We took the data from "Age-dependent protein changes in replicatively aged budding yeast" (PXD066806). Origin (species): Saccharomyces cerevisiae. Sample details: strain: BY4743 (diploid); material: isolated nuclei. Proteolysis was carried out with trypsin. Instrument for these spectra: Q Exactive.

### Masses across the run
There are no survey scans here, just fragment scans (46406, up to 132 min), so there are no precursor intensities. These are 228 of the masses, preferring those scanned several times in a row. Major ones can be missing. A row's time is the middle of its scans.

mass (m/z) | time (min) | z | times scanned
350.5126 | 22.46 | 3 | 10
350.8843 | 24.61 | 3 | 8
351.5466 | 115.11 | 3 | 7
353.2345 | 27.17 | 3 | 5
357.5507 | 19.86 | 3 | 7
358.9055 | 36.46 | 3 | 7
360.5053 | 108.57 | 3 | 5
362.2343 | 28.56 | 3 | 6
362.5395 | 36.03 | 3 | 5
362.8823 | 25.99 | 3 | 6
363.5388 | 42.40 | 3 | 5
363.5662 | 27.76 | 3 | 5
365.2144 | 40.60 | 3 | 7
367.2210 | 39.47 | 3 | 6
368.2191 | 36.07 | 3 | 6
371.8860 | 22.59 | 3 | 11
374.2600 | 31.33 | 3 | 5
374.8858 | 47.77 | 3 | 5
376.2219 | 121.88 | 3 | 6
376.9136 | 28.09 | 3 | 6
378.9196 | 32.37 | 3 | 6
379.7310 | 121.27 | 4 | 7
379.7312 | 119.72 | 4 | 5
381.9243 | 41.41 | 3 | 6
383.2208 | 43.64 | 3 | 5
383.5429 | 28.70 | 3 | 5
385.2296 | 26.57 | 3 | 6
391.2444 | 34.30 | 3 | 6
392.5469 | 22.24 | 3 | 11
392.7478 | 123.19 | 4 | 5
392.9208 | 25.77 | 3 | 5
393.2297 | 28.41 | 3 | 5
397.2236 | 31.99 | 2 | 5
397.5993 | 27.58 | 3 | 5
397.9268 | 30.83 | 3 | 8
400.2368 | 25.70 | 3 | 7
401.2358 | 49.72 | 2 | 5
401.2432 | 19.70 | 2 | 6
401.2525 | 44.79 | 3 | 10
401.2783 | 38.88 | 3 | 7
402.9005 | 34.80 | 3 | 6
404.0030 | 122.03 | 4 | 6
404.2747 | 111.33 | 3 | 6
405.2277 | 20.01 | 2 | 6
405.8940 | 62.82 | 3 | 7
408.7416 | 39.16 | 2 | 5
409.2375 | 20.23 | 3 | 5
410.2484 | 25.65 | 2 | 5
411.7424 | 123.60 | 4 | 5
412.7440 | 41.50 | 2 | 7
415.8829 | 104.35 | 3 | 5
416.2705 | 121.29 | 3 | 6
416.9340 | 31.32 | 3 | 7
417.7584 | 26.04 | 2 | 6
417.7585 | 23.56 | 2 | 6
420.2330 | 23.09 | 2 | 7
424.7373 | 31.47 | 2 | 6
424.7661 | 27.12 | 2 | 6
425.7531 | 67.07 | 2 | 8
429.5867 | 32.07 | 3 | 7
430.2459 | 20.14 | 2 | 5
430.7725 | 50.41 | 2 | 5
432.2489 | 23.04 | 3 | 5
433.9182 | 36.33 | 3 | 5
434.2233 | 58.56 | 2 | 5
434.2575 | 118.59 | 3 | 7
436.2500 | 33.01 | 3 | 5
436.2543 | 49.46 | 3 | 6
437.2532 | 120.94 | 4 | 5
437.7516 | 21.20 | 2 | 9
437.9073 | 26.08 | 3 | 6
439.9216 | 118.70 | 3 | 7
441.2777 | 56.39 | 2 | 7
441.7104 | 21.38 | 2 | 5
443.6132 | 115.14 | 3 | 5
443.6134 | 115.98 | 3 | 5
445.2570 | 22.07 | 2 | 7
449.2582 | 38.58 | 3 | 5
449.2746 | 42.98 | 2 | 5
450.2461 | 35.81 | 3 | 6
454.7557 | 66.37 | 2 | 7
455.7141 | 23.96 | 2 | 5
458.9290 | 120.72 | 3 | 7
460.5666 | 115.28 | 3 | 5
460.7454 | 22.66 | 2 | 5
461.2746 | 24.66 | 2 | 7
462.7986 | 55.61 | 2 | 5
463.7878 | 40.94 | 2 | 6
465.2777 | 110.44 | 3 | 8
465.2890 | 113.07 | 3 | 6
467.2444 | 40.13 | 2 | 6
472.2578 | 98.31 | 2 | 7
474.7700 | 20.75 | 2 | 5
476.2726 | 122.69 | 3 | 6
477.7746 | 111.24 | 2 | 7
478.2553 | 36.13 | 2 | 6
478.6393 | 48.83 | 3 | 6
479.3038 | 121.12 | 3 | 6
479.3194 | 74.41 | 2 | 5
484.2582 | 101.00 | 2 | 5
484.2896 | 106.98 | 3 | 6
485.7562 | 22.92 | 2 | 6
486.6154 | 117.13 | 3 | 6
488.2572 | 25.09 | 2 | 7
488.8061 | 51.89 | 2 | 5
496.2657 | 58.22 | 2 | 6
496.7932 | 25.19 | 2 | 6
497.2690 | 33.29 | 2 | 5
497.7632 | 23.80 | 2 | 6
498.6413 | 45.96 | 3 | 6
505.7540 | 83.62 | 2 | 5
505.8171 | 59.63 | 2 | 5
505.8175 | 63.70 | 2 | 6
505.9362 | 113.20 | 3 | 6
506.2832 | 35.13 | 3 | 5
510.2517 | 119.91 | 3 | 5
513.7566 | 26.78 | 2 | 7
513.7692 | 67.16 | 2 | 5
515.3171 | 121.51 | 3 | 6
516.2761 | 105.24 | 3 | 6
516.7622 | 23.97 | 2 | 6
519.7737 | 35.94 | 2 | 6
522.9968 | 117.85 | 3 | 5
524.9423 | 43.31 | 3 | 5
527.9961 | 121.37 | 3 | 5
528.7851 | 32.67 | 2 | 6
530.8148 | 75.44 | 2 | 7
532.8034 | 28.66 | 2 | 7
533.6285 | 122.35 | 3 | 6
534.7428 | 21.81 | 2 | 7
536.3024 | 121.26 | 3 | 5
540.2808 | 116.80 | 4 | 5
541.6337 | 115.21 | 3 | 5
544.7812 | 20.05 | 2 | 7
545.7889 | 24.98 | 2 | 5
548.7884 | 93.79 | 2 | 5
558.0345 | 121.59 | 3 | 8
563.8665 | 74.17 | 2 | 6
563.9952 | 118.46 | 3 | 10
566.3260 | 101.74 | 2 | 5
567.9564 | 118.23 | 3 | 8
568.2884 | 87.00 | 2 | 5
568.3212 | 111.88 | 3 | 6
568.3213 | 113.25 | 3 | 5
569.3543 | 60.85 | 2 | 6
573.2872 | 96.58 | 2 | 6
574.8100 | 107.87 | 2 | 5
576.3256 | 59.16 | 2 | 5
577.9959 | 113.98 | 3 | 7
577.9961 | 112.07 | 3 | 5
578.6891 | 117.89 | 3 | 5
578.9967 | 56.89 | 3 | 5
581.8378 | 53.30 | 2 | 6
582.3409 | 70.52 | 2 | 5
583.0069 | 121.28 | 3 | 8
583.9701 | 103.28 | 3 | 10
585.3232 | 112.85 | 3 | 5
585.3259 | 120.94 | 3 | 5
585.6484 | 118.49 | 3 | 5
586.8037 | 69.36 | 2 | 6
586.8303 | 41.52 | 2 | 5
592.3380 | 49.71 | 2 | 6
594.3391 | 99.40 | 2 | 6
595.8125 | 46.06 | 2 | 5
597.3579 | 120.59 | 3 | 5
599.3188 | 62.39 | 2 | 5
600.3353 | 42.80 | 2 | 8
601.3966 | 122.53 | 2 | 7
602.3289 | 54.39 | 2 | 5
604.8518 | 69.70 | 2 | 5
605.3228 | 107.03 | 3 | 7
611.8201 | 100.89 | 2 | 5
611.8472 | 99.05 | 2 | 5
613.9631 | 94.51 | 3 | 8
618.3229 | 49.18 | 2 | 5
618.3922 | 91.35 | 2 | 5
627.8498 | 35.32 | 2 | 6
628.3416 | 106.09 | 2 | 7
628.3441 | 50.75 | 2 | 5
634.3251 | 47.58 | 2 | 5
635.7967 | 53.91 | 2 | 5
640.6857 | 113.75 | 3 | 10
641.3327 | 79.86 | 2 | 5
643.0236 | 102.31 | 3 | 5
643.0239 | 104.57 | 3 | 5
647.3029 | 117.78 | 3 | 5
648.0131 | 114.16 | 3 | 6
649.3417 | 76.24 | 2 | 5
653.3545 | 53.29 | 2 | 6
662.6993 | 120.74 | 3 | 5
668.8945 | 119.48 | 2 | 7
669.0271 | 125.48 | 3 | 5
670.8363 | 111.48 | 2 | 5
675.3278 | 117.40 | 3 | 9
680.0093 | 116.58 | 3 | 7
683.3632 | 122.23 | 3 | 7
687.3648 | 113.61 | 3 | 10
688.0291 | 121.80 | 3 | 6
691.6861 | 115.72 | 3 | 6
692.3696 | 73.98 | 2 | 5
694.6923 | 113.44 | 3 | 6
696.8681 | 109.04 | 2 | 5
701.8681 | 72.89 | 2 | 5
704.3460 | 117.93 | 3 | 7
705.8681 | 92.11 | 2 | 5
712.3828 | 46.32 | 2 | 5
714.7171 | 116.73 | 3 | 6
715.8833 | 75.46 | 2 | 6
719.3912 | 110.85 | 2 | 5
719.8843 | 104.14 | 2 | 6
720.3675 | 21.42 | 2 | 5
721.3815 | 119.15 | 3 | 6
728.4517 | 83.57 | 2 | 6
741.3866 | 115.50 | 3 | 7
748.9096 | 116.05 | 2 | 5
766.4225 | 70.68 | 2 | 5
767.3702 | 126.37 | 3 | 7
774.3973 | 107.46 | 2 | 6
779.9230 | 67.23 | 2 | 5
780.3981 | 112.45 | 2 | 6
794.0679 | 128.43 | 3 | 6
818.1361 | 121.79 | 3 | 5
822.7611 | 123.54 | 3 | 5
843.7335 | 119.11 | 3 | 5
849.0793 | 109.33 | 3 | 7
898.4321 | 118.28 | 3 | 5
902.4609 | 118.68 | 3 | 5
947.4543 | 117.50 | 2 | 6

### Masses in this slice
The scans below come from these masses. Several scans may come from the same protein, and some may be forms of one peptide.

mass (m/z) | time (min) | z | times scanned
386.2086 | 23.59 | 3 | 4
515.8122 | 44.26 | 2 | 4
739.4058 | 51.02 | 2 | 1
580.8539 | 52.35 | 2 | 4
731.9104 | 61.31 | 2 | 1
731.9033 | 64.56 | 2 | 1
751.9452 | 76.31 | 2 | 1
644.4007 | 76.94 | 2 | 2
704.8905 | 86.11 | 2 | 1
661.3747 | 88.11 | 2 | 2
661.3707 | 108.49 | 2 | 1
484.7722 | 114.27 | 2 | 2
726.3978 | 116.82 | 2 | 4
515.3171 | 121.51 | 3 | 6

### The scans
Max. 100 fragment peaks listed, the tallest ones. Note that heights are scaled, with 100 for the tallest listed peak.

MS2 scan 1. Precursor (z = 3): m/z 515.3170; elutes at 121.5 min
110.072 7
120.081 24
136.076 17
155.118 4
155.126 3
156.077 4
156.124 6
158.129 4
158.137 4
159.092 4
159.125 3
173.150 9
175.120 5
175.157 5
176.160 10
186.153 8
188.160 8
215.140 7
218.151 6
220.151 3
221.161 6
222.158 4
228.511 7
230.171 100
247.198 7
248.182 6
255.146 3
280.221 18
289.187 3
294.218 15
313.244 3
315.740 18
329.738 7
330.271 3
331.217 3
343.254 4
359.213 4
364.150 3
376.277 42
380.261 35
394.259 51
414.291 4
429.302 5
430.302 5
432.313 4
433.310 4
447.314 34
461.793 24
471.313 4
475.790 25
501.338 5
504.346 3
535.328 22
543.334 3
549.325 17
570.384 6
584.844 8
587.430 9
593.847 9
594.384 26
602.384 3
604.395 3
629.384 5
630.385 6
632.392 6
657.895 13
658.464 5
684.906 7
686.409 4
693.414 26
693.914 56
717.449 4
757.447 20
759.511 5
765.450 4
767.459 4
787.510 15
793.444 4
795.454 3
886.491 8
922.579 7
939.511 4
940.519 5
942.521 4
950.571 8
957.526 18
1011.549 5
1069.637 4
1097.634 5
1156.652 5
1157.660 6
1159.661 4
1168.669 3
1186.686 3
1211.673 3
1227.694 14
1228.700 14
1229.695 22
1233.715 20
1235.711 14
Rank 1: [+229.1629]-K[+229.1629]AEYFAK[+229.1629], probability 99%
Source protein: Large ribosomal subunit protein uL10 (RPP0, P05317)
Marked peaks: 376.277 y1; 447.314 y2; 594.384 y3; 757.447 y4; 886.491 y5; 957.526 y6; 587.430 b1; 294.218 b1^2; 658.464 b2; 329.738 b2^2; 787.510 b3; 394.259 b3^2; 950.571 b4; 475.790 b4^2; 1097.634 b5; 549.325 b5^2; 584.844 b6^2; 429.302 y2-H2O; 939.511 y6-H2O; 759.511 a3; 922.579 a4; 364.150 internal AEY; 120.081 imm(F); 136.076 imm(Y); 230.171 whole tag

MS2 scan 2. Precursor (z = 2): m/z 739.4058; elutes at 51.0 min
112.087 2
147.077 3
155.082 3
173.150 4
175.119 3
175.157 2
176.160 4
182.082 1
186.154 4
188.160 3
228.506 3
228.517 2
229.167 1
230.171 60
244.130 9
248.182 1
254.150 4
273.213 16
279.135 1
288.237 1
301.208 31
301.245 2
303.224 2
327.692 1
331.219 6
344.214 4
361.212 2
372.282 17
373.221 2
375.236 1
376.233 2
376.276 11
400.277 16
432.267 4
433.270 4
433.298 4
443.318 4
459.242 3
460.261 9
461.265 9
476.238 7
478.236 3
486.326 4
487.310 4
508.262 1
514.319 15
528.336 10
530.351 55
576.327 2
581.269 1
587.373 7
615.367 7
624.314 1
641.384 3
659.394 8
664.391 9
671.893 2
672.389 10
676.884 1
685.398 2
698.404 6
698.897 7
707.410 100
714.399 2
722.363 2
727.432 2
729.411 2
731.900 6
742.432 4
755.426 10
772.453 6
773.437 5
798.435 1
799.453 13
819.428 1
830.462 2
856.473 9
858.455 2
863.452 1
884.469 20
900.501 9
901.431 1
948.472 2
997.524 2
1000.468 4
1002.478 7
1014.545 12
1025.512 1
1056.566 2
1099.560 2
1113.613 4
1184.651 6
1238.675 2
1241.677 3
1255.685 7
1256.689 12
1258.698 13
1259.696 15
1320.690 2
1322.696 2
Rank 1: [+229.1629]-AVNTGM[+15.9949]EPGK[+229.1629], probability 99%
Source protein: Large ribosomal subunit protein uL10 (RPP0, P05317)
Marked peaks: 376.276 y1; 433.298 y2; 530.351 y3; 659.394 y4; 863.452 y6; 301.208 b1; 400.277 b2; 514.319 b3; 615.367 b4; 672.389 b5; 819.428 b6; 948.472 b7; 641.384 y4-H2O; 742.432 y5-CH4SO; 799.453 y6-CH4SO; 900.501 y7-CH4SO; 1014.545 y8-CH4SO; 1113.613 y9-CH4SO; 755.426 b6-CH4SO; 884.469 b7-CH4SO; 273.213 a1; 372.282 a2; 486.326 a3; 587.373 a4; 707.410 parent-CH4SO^2; 230.171 whole tag

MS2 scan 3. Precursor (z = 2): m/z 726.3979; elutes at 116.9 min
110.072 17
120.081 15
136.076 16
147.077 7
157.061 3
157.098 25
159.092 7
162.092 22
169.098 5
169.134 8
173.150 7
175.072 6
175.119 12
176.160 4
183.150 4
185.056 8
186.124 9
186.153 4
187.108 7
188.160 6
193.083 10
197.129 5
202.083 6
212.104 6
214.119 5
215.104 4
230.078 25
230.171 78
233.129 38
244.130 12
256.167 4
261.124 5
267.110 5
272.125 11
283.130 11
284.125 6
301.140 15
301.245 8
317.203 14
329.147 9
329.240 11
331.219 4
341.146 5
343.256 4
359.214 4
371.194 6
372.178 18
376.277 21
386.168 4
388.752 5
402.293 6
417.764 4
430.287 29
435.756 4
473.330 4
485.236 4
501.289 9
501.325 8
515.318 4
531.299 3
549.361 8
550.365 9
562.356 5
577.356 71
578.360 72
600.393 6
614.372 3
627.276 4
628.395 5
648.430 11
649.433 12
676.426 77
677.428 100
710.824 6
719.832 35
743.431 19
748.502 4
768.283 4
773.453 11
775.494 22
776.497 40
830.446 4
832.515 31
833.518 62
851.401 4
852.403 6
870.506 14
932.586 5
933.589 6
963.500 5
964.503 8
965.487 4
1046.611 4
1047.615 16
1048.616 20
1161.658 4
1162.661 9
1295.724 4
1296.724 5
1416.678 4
Rank 1: [+229.1629]-SLFVVGVDNVSS, probability 99%
Source protein: Large ribosomal subunit protein uL10 (RPP0, P05317)
Marked peaks: 193.083 y2; 317.203 b1; 430.287 b2; 577.356 b3; 676.426 b4; 775.494 b5; 832.515 b6; 1046.611 b8; 175.072 y2-H2O; 402.293 a2; 549.361 a3; 648.430 a4; 256.167 internal VVG; 272.125 internal GVD; 329.147 internal VDN; 371.194 internal VGVD; 386.168 internal GVDN; 120.081 imm(F); 230.171 whole tag

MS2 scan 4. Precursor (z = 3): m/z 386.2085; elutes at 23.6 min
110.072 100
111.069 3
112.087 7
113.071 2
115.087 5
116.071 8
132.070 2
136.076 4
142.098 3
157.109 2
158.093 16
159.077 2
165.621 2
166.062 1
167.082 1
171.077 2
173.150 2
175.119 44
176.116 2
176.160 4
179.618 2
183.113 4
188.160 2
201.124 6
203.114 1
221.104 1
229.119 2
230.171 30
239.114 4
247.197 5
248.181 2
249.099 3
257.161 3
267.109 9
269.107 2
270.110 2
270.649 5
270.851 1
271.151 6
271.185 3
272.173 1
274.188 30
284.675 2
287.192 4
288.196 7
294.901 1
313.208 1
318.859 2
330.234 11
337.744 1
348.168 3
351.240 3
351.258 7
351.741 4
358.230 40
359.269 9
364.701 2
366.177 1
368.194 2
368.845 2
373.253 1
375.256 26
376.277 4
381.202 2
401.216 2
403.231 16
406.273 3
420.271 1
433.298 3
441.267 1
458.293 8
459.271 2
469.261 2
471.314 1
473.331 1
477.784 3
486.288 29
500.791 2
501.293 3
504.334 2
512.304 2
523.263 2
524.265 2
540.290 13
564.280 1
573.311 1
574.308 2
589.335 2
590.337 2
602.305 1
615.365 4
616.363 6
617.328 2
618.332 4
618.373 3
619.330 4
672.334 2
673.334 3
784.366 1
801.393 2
Rank 1: [+229.1629]-QQMHEVR, probability 99%
Source protein: Large ribosomal subunit protein uL10 (RPP0, P05317)
Marked peaks: 175.119 y1; 274.188 y2; 403.231 y3; 540.290 y4; 270.649 y4^2; 358.230 b1; 486.288 b2; 617.328 b3; 157.109 y1-H2O; 158.093 y1-NH3; 257.161 y2-NH3; 523.263 y4-NH3; 469.261 b2-NH3; 330.234 a1; 458.293 a2; 589.335 a3; 201.124 internal EV-CO; 229.119 internal EV; 239.114 internal HE-CO; 249.099 internal HE-H2O; 267.109 internal HE; 269.107 internal MH; 348.168 internal HEV-H2O; 366.177 internal HEV; 110.072 imm(H); 112.087 imm(R-NH3); 230.171 whole tag

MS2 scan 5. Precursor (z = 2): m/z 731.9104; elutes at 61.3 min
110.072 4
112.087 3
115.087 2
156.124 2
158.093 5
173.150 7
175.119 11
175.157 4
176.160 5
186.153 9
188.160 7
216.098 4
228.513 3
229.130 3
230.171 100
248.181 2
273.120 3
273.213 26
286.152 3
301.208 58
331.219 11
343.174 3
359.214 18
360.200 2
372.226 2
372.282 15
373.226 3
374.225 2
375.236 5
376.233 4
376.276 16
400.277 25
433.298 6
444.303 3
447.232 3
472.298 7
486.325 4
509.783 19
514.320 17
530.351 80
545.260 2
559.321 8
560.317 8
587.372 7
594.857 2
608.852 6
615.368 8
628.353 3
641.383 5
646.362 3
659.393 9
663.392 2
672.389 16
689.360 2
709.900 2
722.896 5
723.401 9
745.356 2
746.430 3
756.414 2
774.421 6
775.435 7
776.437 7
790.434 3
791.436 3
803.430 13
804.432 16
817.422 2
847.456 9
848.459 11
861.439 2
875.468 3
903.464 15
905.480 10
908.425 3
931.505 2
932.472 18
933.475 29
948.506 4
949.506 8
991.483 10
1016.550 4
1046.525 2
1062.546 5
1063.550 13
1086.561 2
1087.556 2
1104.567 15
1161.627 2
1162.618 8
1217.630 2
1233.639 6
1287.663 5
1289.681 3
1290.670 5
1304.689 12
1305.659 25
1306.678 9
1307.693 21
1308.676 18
Rank 1: [+229.1629]-AVNTGMEPGK[+229.1629] picked at isotope +1, probability 99%
Source protein: Large ribosomal subunit protein uL10 (RPP0, P05317)
Marked peaks: 376.276 y1; 433.298 y2; 530.351 y3; 659.393 y4; 790.434 y5; 847.456 y6; 948.506 y7; 1062.546 y8; 301.208 b1; 400.277 b2; 514.320 b3; 615.368 b4; 672.389 b5; 803.430 b6; 932.472 b7; 641.383 y4-H2O; 273.213 a1; 372.282 a2; 486.325 a3; 587.372 a4; 775.435 a6; 722.896 parent-NH3^2; 273.120 internal NTG; 230.171 whole tag; 723.401 parent-NH3^2+i; 776.437 a6+i; 791.436 y5+i; 804.432 b6+i; 848.459 y6+i; 933.475 b7+i; 949.506 y7+i; 1063.550 y8+i

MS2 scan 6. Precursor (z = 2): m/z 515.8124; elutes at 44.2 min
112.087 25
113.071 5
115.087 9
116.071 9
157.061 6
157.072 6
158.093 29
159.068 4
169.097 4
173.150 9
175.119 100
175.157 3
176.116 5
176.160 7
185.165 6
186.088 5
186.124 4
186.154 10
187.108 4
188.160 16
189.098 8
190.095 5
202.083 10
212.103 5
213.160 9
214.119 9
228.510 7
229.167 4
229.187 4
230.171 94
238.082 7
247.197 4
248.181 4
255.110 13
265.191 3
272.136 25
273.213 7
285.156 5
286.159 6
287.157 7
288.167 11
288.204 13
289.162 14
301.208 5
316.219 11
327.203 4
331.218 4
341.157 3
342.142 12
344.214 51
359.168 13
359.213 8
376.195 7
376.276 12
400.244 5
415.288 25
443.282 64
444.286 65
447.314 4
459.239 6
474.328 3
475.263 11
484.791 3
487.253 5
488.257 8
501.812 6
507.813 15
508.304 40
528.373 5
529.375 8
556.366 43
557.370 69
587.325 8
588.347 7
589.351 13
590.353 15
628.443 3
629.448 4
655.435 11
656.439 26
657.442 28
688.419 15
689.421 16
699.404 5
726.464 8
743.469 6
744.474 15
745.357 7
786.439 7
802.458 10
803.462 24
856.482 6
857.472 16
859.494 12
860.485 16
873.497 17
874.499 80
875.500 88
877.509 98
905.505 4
Rank 1: [+229.1629]-NVIVSNR, probability 99%
Source protein: Large ribosomal subunit protein uL10 (RPP0, P05317)
Marked peaks: 175.119 y1; 289.162 y2; 376.195 y3; 475.263 y4; 588.347 y5; 344.214 b1; 443.282 b2; 556.366 b3; 655.435 b4; 158.093 y1-NH3; 272.136 y2-NH3; 359.168 y3-NH3; 316.219 a1; 415.288 a2; 528.373 a3; 112.087 imm(R-NH3); 230.171 whole tag

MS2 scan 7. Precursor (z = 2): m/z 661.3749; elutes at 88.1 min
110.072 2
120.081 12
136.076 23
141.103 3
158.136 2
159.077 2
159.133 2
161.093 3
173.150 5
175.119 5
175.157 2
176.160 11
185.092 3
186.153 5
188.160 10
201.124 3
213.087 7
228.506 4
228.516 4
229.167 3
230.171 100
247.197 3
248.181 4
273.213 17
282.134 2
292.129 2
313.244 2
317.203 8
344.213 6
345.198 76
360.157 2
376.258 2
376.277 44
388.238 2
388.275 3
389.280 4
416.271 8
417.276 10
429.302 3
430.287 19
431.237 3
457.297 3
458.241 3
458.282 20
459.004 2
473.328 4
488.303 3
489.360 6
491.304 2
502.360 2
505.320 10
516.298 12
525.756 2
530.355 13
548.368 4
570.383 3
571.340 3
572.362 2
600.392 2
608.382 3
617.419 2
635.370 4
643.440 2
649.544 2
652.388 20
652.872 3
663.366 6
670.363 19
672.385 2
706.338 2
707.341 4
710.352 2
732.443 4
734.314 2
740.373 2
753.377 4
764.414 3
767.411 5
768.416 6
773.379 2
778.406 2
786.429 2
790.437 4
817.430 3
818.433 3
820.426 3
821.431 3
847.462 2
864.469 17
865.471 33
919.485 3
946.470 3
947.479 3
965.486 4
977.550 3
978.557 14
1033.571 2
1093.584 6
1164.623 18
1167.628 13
Rank 1: [+229.1629]-DLPDFEK[+229.1629], probability 99%
Source protein: Large ribosomal subunit protein uL10 (RPP0, P05317)
Marked peaks: 376.277 y1; 505.320 y2; 652.388 y3; 767.411 y4; 864.469 y5; 977.550 y6; 345.198 b1; 458.282 b2; 670.363 b4; 817.430 b5; 946.470 b6; 317.203 a1; 430.287 a2; 360.157 internal PDF; 120.081 imm(F); 230.171 whole tag; 818.433 b5+i; 947.479 b6+i

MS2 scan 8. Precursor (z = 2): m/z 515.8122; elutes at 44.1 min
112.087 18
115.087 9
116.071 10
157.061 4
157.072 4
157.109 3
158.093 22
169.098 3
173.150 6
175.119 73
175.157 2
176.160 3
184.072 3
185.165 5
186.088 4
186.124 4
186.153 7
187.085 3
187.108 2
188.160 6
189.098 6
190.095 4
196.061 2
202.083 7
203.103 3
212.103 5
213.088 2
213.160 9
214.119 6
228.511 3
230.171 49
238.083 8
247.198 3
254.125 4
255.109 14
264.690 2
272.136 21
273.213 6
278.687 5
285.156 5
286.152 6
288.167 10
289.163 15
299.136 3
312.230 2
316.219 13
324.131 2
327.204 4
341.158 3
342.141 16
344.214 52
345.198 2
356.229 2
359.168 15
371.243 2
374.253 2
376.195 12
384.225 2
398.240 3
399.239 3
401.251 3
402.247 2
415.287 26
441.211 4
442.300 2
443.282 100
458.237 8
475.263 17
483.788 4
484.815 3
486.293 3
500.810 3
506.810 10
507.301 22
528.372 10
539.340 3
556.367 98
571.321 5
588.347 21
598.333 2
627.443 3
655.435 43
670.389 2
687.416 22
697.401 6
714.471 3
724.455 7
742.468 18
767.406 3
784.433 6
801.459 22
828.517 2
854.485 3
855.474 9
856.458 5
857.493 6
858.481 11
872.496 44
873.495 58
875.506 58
The same precursor as scan 6 and at about the same time. Shared peaks include that scan's b2, b3, b4, y1, y2, y3, y4 and y5.
Rank 1: [+229.1629]-NVIVSNR, probability 99%
Source protein: Large ribosomal subunit protein uL10 (RPP0, P05317)
Marked peaks: 175.119 y1; 289.163 y2; 376.195 y3; 475.263 y4; 588.347 y5; 687.416 y6; 344.214 b1; 443.282 b2; 556.367 b3; 655.435 b4; 742.468 b5; 157.109 y1-H2O; 158.093 y1-NH3; 272.136 y2-NH3; 359.168 y3-NH3; 458.237 y4-NH3; 571.321 y5-NH3; 670.389 y6-NH3; 539.340 b3-NH3; 724.455 b5-H2O; 316.219 a1; 415.287 a2; 528.372 a3; 627.443 a4; 714.471 a5; 506.810 parent-H2O^2; 507.301 parent-NH3^2; 169.098 internal VS-H2O; 184.072 internal SN-H2O; 185.165 internal VI-CO; 187.108 internal VS; 202.083 internal SN; 213.160 internal VI; 312.230 internal VIV; 112.087 imm(R-NH3); 230.171 whole tag

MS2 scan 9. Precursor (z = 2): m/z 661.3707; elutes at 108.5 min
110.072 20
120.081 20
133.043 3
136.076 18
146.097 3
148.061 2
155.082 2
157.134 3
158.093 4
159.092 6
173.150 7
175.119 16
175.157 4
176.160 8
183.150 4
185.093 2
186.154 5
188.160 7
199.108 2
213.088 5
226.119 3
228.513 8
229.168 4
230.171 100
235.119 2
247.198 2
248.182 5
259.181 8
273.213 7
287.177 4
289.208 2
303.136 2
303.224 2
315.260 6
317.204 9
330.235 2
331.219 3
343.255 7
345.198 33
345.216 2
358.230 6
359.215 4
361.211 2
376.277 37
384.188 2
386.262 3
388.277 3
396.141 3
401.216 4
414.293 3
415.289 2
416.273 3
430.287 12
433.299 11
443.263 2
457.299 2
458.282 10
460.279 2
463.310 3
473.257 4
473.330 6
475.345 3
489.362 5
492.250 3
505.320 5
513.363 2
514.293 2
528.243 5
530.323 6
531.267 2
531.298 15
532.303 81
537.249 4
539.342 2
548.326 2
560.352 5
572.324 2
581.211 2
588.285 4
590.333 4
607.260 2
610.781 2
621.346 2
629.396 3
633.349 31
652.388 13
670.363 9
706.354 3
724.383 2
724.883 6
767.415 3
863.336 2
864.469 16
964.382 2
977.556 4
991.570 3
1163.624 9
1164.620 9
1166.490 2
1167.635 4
Same precursor as scan 7, but 20 min later. The peaks in common include that scan's b2, b4, y1, y2, y3, y4, y5 and y6.
Rank 1: [+229.1629]-DLPDFEK[+229.1629], probability 99%
Source protein: Large ribosomal subunit protein uL10 (RPP0, P05317)
Marked peaks: 376.277 y1; 505.320 y2; 652.388 y3; 767.415 y4; 864.469 y5; 977.556 y6; 345.198 b1; 458.282 b2; 670.363 b4; 317.204 a1; 430.287 a2; 120.081 imm(F); 230.171 whole tag

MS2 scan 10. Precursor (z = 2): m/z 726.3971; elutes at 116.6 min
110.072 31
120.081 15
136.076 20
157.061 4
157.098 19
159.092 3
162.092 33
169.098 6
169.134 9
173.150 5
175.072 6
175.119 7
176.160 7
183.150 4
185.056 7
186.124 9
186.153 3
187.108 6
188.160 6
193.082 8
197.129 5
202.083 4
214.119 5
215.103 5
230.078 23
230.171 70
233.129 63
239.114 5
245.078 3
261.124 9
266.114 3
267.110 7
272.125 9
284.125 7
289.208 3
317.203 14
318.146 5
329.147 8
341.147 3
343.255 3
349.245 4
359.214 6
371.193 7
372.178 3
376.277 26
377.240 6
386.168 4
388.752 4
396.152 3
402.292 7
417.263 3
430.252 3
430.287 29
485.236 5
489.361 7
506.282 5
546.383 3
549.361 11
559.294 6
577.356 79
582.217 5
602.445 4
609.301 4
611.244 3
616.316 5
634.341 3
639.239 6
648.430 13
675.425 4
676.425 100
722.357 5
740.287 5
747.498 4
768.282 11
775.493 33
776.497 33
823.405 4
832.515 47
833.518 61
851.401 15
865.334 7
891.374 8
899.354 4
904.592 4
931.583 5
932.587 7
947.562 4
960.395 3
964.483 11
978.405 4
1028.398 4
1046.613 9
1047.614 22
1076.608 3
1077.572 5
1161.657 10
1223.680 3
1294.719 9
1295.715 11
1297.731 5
The same precursor as scan 3 and at about the same time. The peaks in common include that scan's b1, b2, b3, b4, b5, b6, b8 and y2.
Rank 1: [+229.1629]-SLFVVGVDNVSS, probability 99%
Source protein: Large ribosomal subunit protein uL10 (RPP0, P05317)
Marked peaks: 193.082 y2; 317.203 b1; 430.287 b2; 577.356 b3; 676.425 b4; 775.493 b5; 832.515 b6; 931.583 b7; 1046.613 b8; 175.072 y2-H2O; 289.208 a1; 402.292 a2; 549.361 a3; 648.430 a4; 747.498 a5; 272.125 internal GVD; 329.147 internal VDN; 371.193 internal VGVD; 386.168 internal GVDN; 120.081 imm(F); 230.171 whole tag; 776.497 b5+i

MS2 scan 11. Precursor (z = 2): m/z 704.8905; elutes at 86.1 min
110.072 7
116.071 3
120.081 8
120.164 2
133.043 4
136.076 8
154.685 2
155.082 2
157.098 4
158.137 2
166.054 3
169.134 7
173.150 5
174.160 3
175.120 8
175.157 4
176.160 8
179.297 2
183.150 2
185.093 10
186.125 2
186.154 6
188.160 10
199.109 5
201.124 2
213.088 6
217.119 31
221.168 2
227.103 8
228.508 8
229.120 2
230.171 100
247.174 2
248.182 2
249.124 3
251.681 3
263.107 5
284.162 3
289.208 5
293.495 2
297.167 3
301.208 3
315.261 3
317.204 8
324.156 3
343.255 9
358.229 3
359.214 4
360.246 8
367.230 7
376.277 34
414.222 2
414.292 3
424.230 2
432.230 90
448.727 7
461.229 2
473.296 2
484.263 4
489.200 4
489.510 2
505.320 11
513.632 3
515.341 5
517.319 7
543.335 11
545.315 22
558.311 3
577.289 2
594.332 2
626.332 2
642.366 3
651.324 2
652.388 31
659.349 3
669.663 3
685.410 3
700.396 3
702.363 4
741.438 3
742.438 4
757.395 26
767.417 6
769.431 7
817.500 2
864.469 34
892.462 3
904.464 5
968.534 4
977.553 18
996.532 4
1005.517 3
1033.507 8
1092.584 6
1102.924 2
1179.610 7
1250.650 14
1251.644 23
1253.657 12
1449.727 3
Relative to scan 7, this peptide measures about 87.03 Da heavier. The peaks in common include that scan's y1, y2, y3, y4, y5 and y6. Shifted by that mass: scan 7's b1 to 432.230 (b2 here), b2 to 545.315 (b3 here), b4 to 757.395 (b5 here), b5 to 904.464 (b6 here), b6 to 1033.507 (b7 here).
Rank 1: [+229.1629]-SDLPDFEK[+229.1629], probability 99%
Source protein: Large ribosomal subunit protein uL10 (RPP0, P05317)
Marked peaks: 376.277 y1; 505.320 y2; 652.388 y3; 767.417 y4; 864.469 y5; 977.553 y6; 1092.584 y7; 317.204 b1; 432.230 b2; 545.315 b3; 642.366 b4; 757.395 b5; 904.464 b6; 1033.507 b7; 414.222 b2-H2O; 289.208 a1; 517.319 a3; 1005.517 a7; 489.200 internal PDFE; 120.081 imm(F); 230.171 whole tag

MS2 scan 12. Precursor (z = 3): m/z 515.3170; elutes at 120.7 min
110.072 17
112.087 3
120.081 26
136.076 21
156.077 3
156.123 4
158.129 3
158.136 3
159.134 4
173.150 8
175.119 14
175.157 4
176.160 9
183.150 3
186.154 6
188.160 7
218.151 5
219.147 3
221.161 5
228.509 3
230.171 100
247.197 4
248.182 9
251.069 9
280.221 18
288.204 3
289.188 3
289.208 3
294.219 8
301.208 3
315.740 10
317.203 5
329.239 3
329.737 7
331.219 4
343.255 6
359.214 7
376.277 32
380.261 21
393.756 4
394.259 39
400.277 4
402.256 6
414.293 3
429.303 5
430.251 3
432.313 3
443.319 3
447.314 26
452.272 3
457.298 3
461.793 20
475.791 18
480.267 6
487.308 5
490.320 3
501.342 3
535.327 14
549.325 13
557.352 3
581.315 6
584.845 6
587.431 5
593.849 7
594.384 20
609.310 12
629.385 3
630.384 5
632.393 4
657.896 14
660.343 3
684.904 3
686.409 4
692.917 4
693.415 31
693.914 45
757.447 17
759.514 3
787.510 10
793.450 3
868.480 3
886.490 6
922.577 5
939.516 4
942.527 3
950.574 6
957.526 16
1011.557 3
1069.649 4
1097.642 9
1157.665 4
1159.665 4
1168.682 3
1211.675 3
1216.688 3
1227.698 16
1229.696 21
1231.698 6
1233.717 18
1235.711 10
Same precursor as scan 1. Shared peaks include scan 1's b5^2, b6^2, y1, y2, y3, y4, y5 and y6.
Rank 1: [+229.1629]-K[+229.1629]AEYFAK[+229.1629], probability 99%
Source protein: Large ribosomal subunit protein uL10 (RPP0, P05317)
Marked peaks: 376.277 y1; 447.314 y2; 594.384 y3; 757.447 y4; 886.490 y5; 957.526 y6; 587.431 b1; 294.219 b1^2; 329.737 b2^2; 787.510 b3; 394.259 b3^2; 950.574 b4; 475.791 b4^2; 1097.642 b5; 549.325 b5^2; 1168.682 b6; 584.845 b6^2; 429.303 y2-H2O; 868.480 y5-H2O; 939.516 y6-H2O; 759.514 a3; 922.577 a4; 1069.649 a5; 120.081 imm(F); 136.076 imm(Y); 230.171 whole tag

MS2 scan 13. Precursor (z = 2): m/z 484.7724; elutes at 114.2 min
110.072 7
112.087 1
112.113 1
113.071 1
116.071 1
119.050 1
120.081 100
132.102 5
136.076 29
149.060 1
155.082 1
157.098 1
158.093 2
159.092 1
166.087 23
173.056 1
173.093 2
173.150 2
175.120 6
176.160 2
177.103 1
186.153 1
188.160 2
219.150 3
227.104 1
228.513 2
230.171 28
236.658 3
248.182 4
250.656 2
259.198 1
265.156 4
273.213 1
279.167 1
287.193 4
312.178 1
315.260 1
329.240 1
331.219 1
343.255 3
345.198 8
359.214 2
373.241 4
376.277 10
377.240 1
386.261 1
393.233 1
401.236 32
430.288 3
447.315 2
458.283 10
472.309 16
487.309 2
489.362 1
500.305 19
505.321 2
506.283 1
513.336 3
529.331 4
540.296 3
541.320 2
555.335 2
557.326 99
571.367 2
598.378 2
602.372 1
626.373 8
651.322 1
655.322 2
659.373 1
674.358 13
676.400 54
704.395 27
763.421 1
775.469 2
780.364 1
Rank 1: [+229.1629]-GNVGFVF, probability 98%
Source protein: Large ribosomal subunit protein uL10 (RPP0, P05317)
Marked peaks: 166.087 y1; 265.156 y2; 287.193 b1; 401.236 b2; 500.305 b3; 557.326 b4; 704.395 b5; 540.296 b4-NH3; 259.198 a1; 373.241 a2; 472.309 a3; 529.331 a4; 676.400 a5; 157.098 internal VG; 120.081 imm(F); 230.171 whole tag

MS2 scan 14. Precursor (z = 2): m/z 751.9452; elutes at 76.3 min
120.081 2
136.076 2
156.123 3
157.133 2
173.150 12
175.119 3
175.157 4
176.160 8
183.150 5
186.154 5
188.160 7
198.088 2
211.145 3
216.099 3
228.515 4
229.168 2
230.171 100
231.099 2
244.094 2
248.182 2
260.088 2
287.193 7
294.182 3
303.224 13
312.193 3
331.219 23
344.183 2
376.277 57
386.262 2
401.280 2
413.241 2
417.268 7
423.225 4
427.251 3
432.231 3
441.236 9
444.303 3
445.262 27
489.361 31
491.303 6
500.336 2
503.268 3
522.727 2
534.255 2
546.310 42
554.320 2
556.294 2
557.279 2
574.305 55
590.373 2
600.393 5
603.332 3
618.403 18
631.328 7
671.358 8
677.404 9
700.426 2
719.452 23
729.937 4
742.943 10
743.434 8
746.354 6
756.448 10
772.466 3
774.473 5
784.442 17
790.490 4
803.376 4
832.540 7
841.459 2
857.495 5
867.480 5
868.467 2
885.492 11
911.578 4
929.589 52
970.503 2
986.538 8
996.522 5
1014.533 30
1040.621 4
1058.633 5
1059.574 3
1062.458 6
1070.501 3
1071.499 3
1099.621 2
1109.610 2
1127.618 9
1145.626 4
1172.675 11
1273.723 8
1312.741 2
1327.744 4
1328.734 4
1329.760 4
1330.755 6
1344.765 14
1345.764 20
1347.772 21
Rank 1: [+229.1629]-TNEPLTEIK[+229.1629], probability 99%
Source protein: Large ribosomal subunit protein uL10 (RPP0, P05317)
Marked peaks: 376.277 y1; 489.361 y2; 618.403 y3; 719.452 y4; 832.540 y5; 929.589 y6; 1058.633 y7; 1172.675 y8; 331.219 b1; 445.262 b2; 574.305 b3; 671.358 b4; 784.442 b5; 885.492 b6; 1014.533 b7; 1127.618 b8; 600.393 y3-H2O; 911.578 y6-H2O; 1040.621 y7-H2O; 427.251 b2-H2O; 556.294 b3-H2O; 557.279 b3-NH3; 867.480 b6-H2O; 868.467 b6-NH3; 996.522 b7-H2O; 1109.610 b8-H2O; 303.224 a1; 417.268 a2; 546.310 a3; 756.448 a5; 857.495 a6; 986.538 a7; 1099.621 a8; 742.943 parent-H2O^2; 743.434 parent-NH3^2; 183.150 internal PL-CO; 211.145 internal PL; 216.099 internal NE-CO; 231.099 internal TE; 244.094 internal NE; 294.182 internal PLT-H2O; 312.193 internal PLT; 344.183 internal LTE; 441.236 internal EPLT; 554.320 internal PLTEI; 230.171 whole tag

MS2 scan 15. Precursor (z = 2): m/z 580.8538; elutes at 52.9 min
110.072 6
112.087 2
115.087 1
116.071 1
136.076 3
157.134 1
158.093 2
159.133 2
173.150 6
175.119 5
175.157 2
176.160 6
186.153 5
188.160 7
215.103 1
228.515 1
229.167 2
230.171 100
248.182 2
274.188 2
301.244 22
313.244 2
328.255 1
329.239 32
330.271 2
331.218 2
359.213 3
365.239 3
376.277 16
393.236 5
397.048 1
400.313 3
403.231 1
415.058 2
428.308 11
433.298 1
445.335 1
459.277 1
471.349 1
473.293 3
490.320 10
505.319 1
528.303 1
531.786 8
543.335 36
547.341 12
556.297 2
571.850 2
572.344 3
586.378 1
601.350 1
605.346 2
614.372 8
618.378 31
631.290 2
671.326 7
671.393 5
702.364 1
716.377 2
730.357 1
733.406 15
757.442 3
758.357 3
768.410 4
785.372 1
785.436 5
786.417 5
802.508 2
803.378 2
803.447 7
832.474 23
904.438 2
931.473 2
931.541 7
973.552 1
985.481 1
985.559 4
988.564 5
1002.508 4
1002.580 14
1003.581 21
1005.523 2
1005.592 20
Rank 1: [+229.1629]-VVDAGNK[+229.1629], probability 99%
Source protein: Large ribosomal subunit protein uL10 (RPP0, P05317)
Marked peaks: 376.277 y1; 490.320 y2; 547.341 y3; 618.378 y4; 733.406 y5; 832.474 y6; 329.239 b1; 428.308 b2; 543.335 b3; 614.372 b4; 671.393 b5; 785.436 b6; 473.293 y2-NH3; 601.350 y4-NH3; 716.377 y5-NH3; 768.410 b6-NH3; 301.244 a1; 400.313 a2; 586.378 a4; 757.442 a6; 571.850 parent-H2O^2; 572.344 parent-NH3^2; 215.103 internal VD; 230.171 whole tag

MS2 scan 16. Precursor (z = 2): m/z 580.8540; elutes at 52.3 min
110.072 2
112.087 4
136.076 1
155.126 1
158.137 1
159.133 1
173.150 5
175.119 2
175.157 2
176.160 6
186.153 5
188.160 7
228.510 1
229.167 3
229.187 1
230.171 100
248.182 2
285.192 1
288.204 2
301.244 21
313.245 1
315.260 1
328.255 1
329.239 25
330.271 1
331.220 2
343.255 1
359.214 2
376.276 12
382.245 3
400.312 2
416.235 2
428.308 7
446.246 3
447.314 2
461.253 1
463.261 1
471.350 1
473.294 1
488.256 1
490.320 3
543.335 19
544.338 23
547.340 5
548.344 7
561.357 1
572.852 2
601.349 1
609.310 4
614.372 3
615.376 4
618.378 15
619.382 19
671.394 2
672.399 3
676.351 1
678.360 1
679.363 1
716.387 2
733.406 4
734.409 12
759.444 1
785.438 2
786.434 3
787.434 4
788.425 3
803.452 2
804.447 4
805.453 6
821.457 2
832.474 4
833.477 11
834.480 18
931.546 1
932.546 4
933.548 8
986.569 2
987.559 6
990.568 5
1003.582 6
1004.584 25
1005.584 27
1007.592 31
Same precursor as scan 15. The peaks in common include scan 15's b5, b6, y1, y2, y3, y4, y5 and y6.
Rank 1: [+229.1629]-VVDAGNK[+229.1629], probability 99%
Source protein: Large ribosomal subunit protein uL10 (RPP0, P05317)
Marked peaks: 376.276 y1; 490.320 y2; 547.340 y3; 618.378 y4; 733.406 y5; 832.474 y6; 329.239 b1; 428.308 b2; 543.335 b3; 614.372 b4; 671.394 b5; 785.438 b6; 473.294 y2-NH3; 601.349 y4-NH3; 301.244 a1; 400.312 a2; 230.171 whole tag

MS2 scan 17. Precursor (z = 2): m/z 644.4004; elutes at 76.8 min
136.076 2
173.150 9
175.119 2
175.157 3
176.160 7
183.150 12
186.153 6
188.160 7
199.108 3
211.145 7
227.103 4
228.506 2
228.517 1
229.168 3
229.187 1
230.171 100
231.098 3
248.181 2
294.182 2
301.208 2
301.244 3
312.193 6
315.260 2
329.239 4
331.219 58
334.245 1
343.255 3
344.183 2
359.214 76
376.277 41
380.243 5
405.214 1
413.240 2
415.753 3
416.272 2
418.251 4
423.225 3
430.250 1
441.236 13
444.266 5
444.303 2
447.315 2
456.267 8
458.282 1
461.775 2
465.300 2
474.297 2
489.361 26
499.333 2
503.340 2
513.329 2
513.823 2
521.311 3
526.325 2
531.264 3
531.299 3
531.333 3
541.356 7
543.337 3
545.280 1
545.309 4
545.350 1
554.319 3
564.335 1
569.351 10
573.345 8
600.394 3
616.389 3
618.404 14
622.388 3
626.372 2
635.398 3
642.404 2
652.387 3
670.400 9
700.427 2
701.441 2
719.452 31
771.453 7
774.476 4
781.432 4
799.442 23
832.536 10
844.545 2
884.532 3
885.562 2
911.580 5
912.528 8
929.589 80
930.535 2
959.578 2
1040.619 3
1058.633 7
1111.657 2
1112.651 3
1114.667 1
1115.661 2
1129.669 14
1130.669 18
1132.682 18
Relative to scan 14, this peptide measures about 215.09 Da lighter. The peaks in common include that scan's y1, y2, y3, y4, y5 and y6. Shifted by that mass: that scan's b3 to 359.214 (b1 here), b4 to 456.267 (b2 here), b5 to 569.351 (b3 here), b6 to 670.400 (b4 here), b7 to 799.442 (b5 here).
Rank 1: [+229.1629]-EPLTEIK[+229.1629], probability 99%
Source protein: Large ribosomal subunit protein uL10 (RPP0, P05317)
Marked peaks: 376.277 y1; 489.361 y2; 618.404 y3; 719.452 y4; 832.536 y5; 929.589 y6; 465.300 y6^2; 359.214 b1; 456.267 b2; 569.351 b3; 670.400 b4; 799.442 b5; 912.528 b6; 600.394 y3-H2O; 701.441 y4-H2O; 911.580 y6-H2O; 652.387 b4-H2O; 781.432 b5-H2O; 331.219 a1; 541.356 a3; 642.404 a4; 884.532 a6; 635.398 parent-H2O^2; 183.150 internal PL-CO; 211.145 internal PL; 231.098 internal TE; 294.182 internal PLT-H2O; 312.193 internal PLT; 344.183 internal LTE; 441.236 internal PLTE; 554.319 internal PLTEI; 230.171 whole tag

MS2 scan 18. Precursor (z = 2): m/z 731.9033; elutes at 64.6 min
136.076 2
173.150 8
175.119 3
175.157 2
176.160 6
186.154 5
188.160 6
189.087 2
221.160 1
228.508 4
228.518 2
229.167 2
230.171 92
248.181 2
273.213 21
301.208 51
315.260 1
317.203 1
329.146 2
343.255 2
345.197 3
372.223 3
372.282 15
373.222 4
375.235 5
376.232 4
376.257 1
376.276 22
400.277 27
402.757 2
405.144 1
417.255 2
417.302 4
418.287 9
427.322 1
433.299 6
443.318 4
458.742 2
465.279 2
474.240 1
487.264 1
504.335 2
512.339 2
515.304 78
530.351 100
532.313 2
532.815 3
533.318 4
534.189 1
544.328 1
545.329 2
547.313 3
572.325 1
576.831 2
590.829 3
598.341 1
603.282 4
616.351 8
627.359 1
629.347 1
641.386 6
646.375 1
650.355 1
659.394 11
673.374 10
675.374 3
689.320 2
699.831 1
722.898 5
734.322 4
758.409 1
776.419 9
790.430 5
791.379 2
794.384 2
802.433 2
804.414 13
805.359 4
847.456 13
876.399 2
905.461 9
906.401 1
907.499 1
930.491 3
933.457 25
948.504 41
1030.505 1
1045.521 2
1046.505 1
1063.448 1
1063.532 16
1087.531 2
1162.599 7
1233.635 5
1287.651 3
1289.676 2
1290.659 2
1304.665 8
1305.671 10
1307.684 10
Compared with scan 2, the neutral mass is about 15.01 Da lighter. Recurring here: that scan's b1, b2, y1, y2, y3 and y4. Moved by the same mass: that scan's b6 to 804.414, b7 to 933.457.
Rank 1: [+229.1629]-AVN[+0.9840]TGMEPGK[+229.1629], probability 99%
Source protein: Large ribosomal subunit protein uL10 (RPP0, P05317)
Marked peaks: 376.276 y1; 433.299 y2; 530.351 y3; 659.394 y4; 790.430 y5; 847.456 y6; 948.504 y7; 1063.532 y8; 1162.599 y9; 301.208 b1; 400.277 b2; 515.304 b3; 616.351 b4; 673.374 b5; 804.414 b6; 933.457 b7; 1030.505 b8; 1087.531 b9; 512.339 y3-H2O; 641.386 y4-H2O; 930.491 y7-H2O; 1045.521 y8-H2O; 1046.505 y8-NH3; 598.341 b4-H2O; 273.213 a1; 372.282 a2; 776.419 a6; 905.461 a7; 722.898 parent-H2O^2; 405.144 internal N[+0.9840]TGM; 230.171 whole tag

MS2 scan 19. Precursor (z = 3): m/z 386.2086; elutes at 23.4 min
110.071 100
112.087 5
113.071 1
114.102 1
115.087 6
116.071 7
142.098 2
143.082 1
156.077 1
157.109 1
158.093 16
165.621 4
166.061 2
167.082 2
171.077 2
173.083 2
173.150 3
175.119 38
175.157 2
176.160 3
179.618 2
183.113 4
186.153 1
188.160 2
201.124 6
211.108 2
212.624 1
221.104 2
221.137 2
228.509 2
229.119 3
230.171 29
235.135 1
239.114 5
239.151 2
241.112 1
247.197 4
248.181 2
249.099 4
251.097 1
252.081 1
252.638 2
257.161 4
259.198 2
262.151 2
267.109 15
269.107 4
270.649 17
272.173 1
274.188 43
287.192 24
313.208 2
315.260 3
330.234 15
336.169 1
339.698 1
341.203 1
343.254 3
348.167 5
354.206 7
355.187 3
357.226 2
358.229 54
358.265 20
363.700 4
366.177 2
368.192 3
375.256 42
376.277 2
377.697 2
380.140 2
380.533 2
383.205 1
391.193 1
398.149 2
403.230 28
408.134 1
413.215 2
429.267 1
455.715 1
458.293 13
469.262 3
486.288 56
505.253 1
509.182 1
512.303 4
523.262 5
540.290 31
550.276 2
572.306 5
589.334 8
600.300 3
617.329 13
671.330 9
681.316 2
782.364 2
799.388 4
Same precursor as scan 4 and at about the same time. Recurring here: scan 4's b1, b2, b3, y1, y2, y3, y4 and y4^2.
Rank 1: [+229.1629]-QQMHEVR, probability 99%
Source protein: Large ribosomal subunit protein uL10 (RPP0, P05317)
Marked peaks: 175.119 y1; 274.188 y2; 403.230 y3; 540.290 y4; 270.649 y4^2; 671.330 y5; 336.169 y5^2; 799.388 y6; 358.229 b1; 486.288 b2; 617.329 b3; 377.697 b4^2; 157.109 y1-H2O; 158.093 y1-NH3; 257.161 y2-NH3; 523.262 y4-NH3; 782.364 y6-NH3; 391.193 y6-H2O^2; 469.262 b2-NH3; 600.300 b3-NH3; 330.234 a1; 458.293 a2; 589.334 a3; 380.533 parent-NH3^3; 201.124 internal EV-CO; 211.108 internal EV-H2O; 229.119 internal EV; 239.114 internal HE-CO; 241.112 internal MH-CO; 249.099 internal HE-H2O; 267.109 internal HE; 269.107 internal MH; 348.167 internal HEV-H2O; 366.177 internal HEV; 380.140 internal MHE-H2O; 398.149 internal MHE; 110.071 imm(H); 112.087 imm(R-NH3); 230.171 whole tag

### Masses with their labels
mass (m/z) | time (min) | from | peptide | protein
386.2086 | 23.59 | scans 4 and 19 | [+229.1629]-QQMHEVR | RPP0
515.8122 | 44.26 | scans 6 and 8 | [+229.1629]-NVIVSNR | RPP0
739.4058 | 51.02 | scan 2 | [+229.1629]-AVNTGM[+15.9949]EPGK[+229.1629] | RPP0
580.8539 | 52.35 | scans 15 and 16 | [+229.1629]-VVDAGNK[+229.1629] | RPP0
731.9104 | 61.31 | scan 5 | [+229.1629]-AVNTGMEPGK[+229.1629] picked at isotope +1 | RPP0
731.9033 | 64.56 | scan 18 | [+229.1629]-AVN[+0.9840]TGMEPGK[+229.1629] | RPP0
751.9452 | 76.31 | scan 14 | [+229.1629]-TNEPLTEIK[+229.1629] | RPP0
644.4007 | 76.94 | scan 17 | [+229.1629]-EPLTEIK[+229.1629] | RPP0
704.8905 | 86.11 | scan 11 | [+229.1629]-SDLPDFEK[+229.1629] | RPP0
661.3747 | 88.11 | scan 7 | [+229.1629]-DLPDFEK[+229.1629] | RPP0
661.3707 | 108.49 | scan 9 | [+229.1629]-DLPDFEK[+229.1629] | RPP0
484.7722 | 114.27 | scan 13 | [+229.1629]-GNVGFVF | RPP0
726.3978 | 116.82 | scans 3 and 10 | [+229.1629]-SLFVVGVDNVSS | RPP0
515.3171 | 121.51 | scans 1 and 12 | [+229.1629]-K[+229.1629]AEYFAK[+229.1629] | RPP0

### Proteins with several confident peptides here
- Scans 1, 2, 3, 4, 5, 6, 7, 8, 9, 10, 11, 12, 13, 14, 15, 16, 17, 18 and 19: 11 peptides of Large ribosomal subunit protein uL10 (RPP0, P05317). These scans cover residues 8-14, 24-42, 68-75, 82-104, 123-132 and 158-164 of its 312 residues.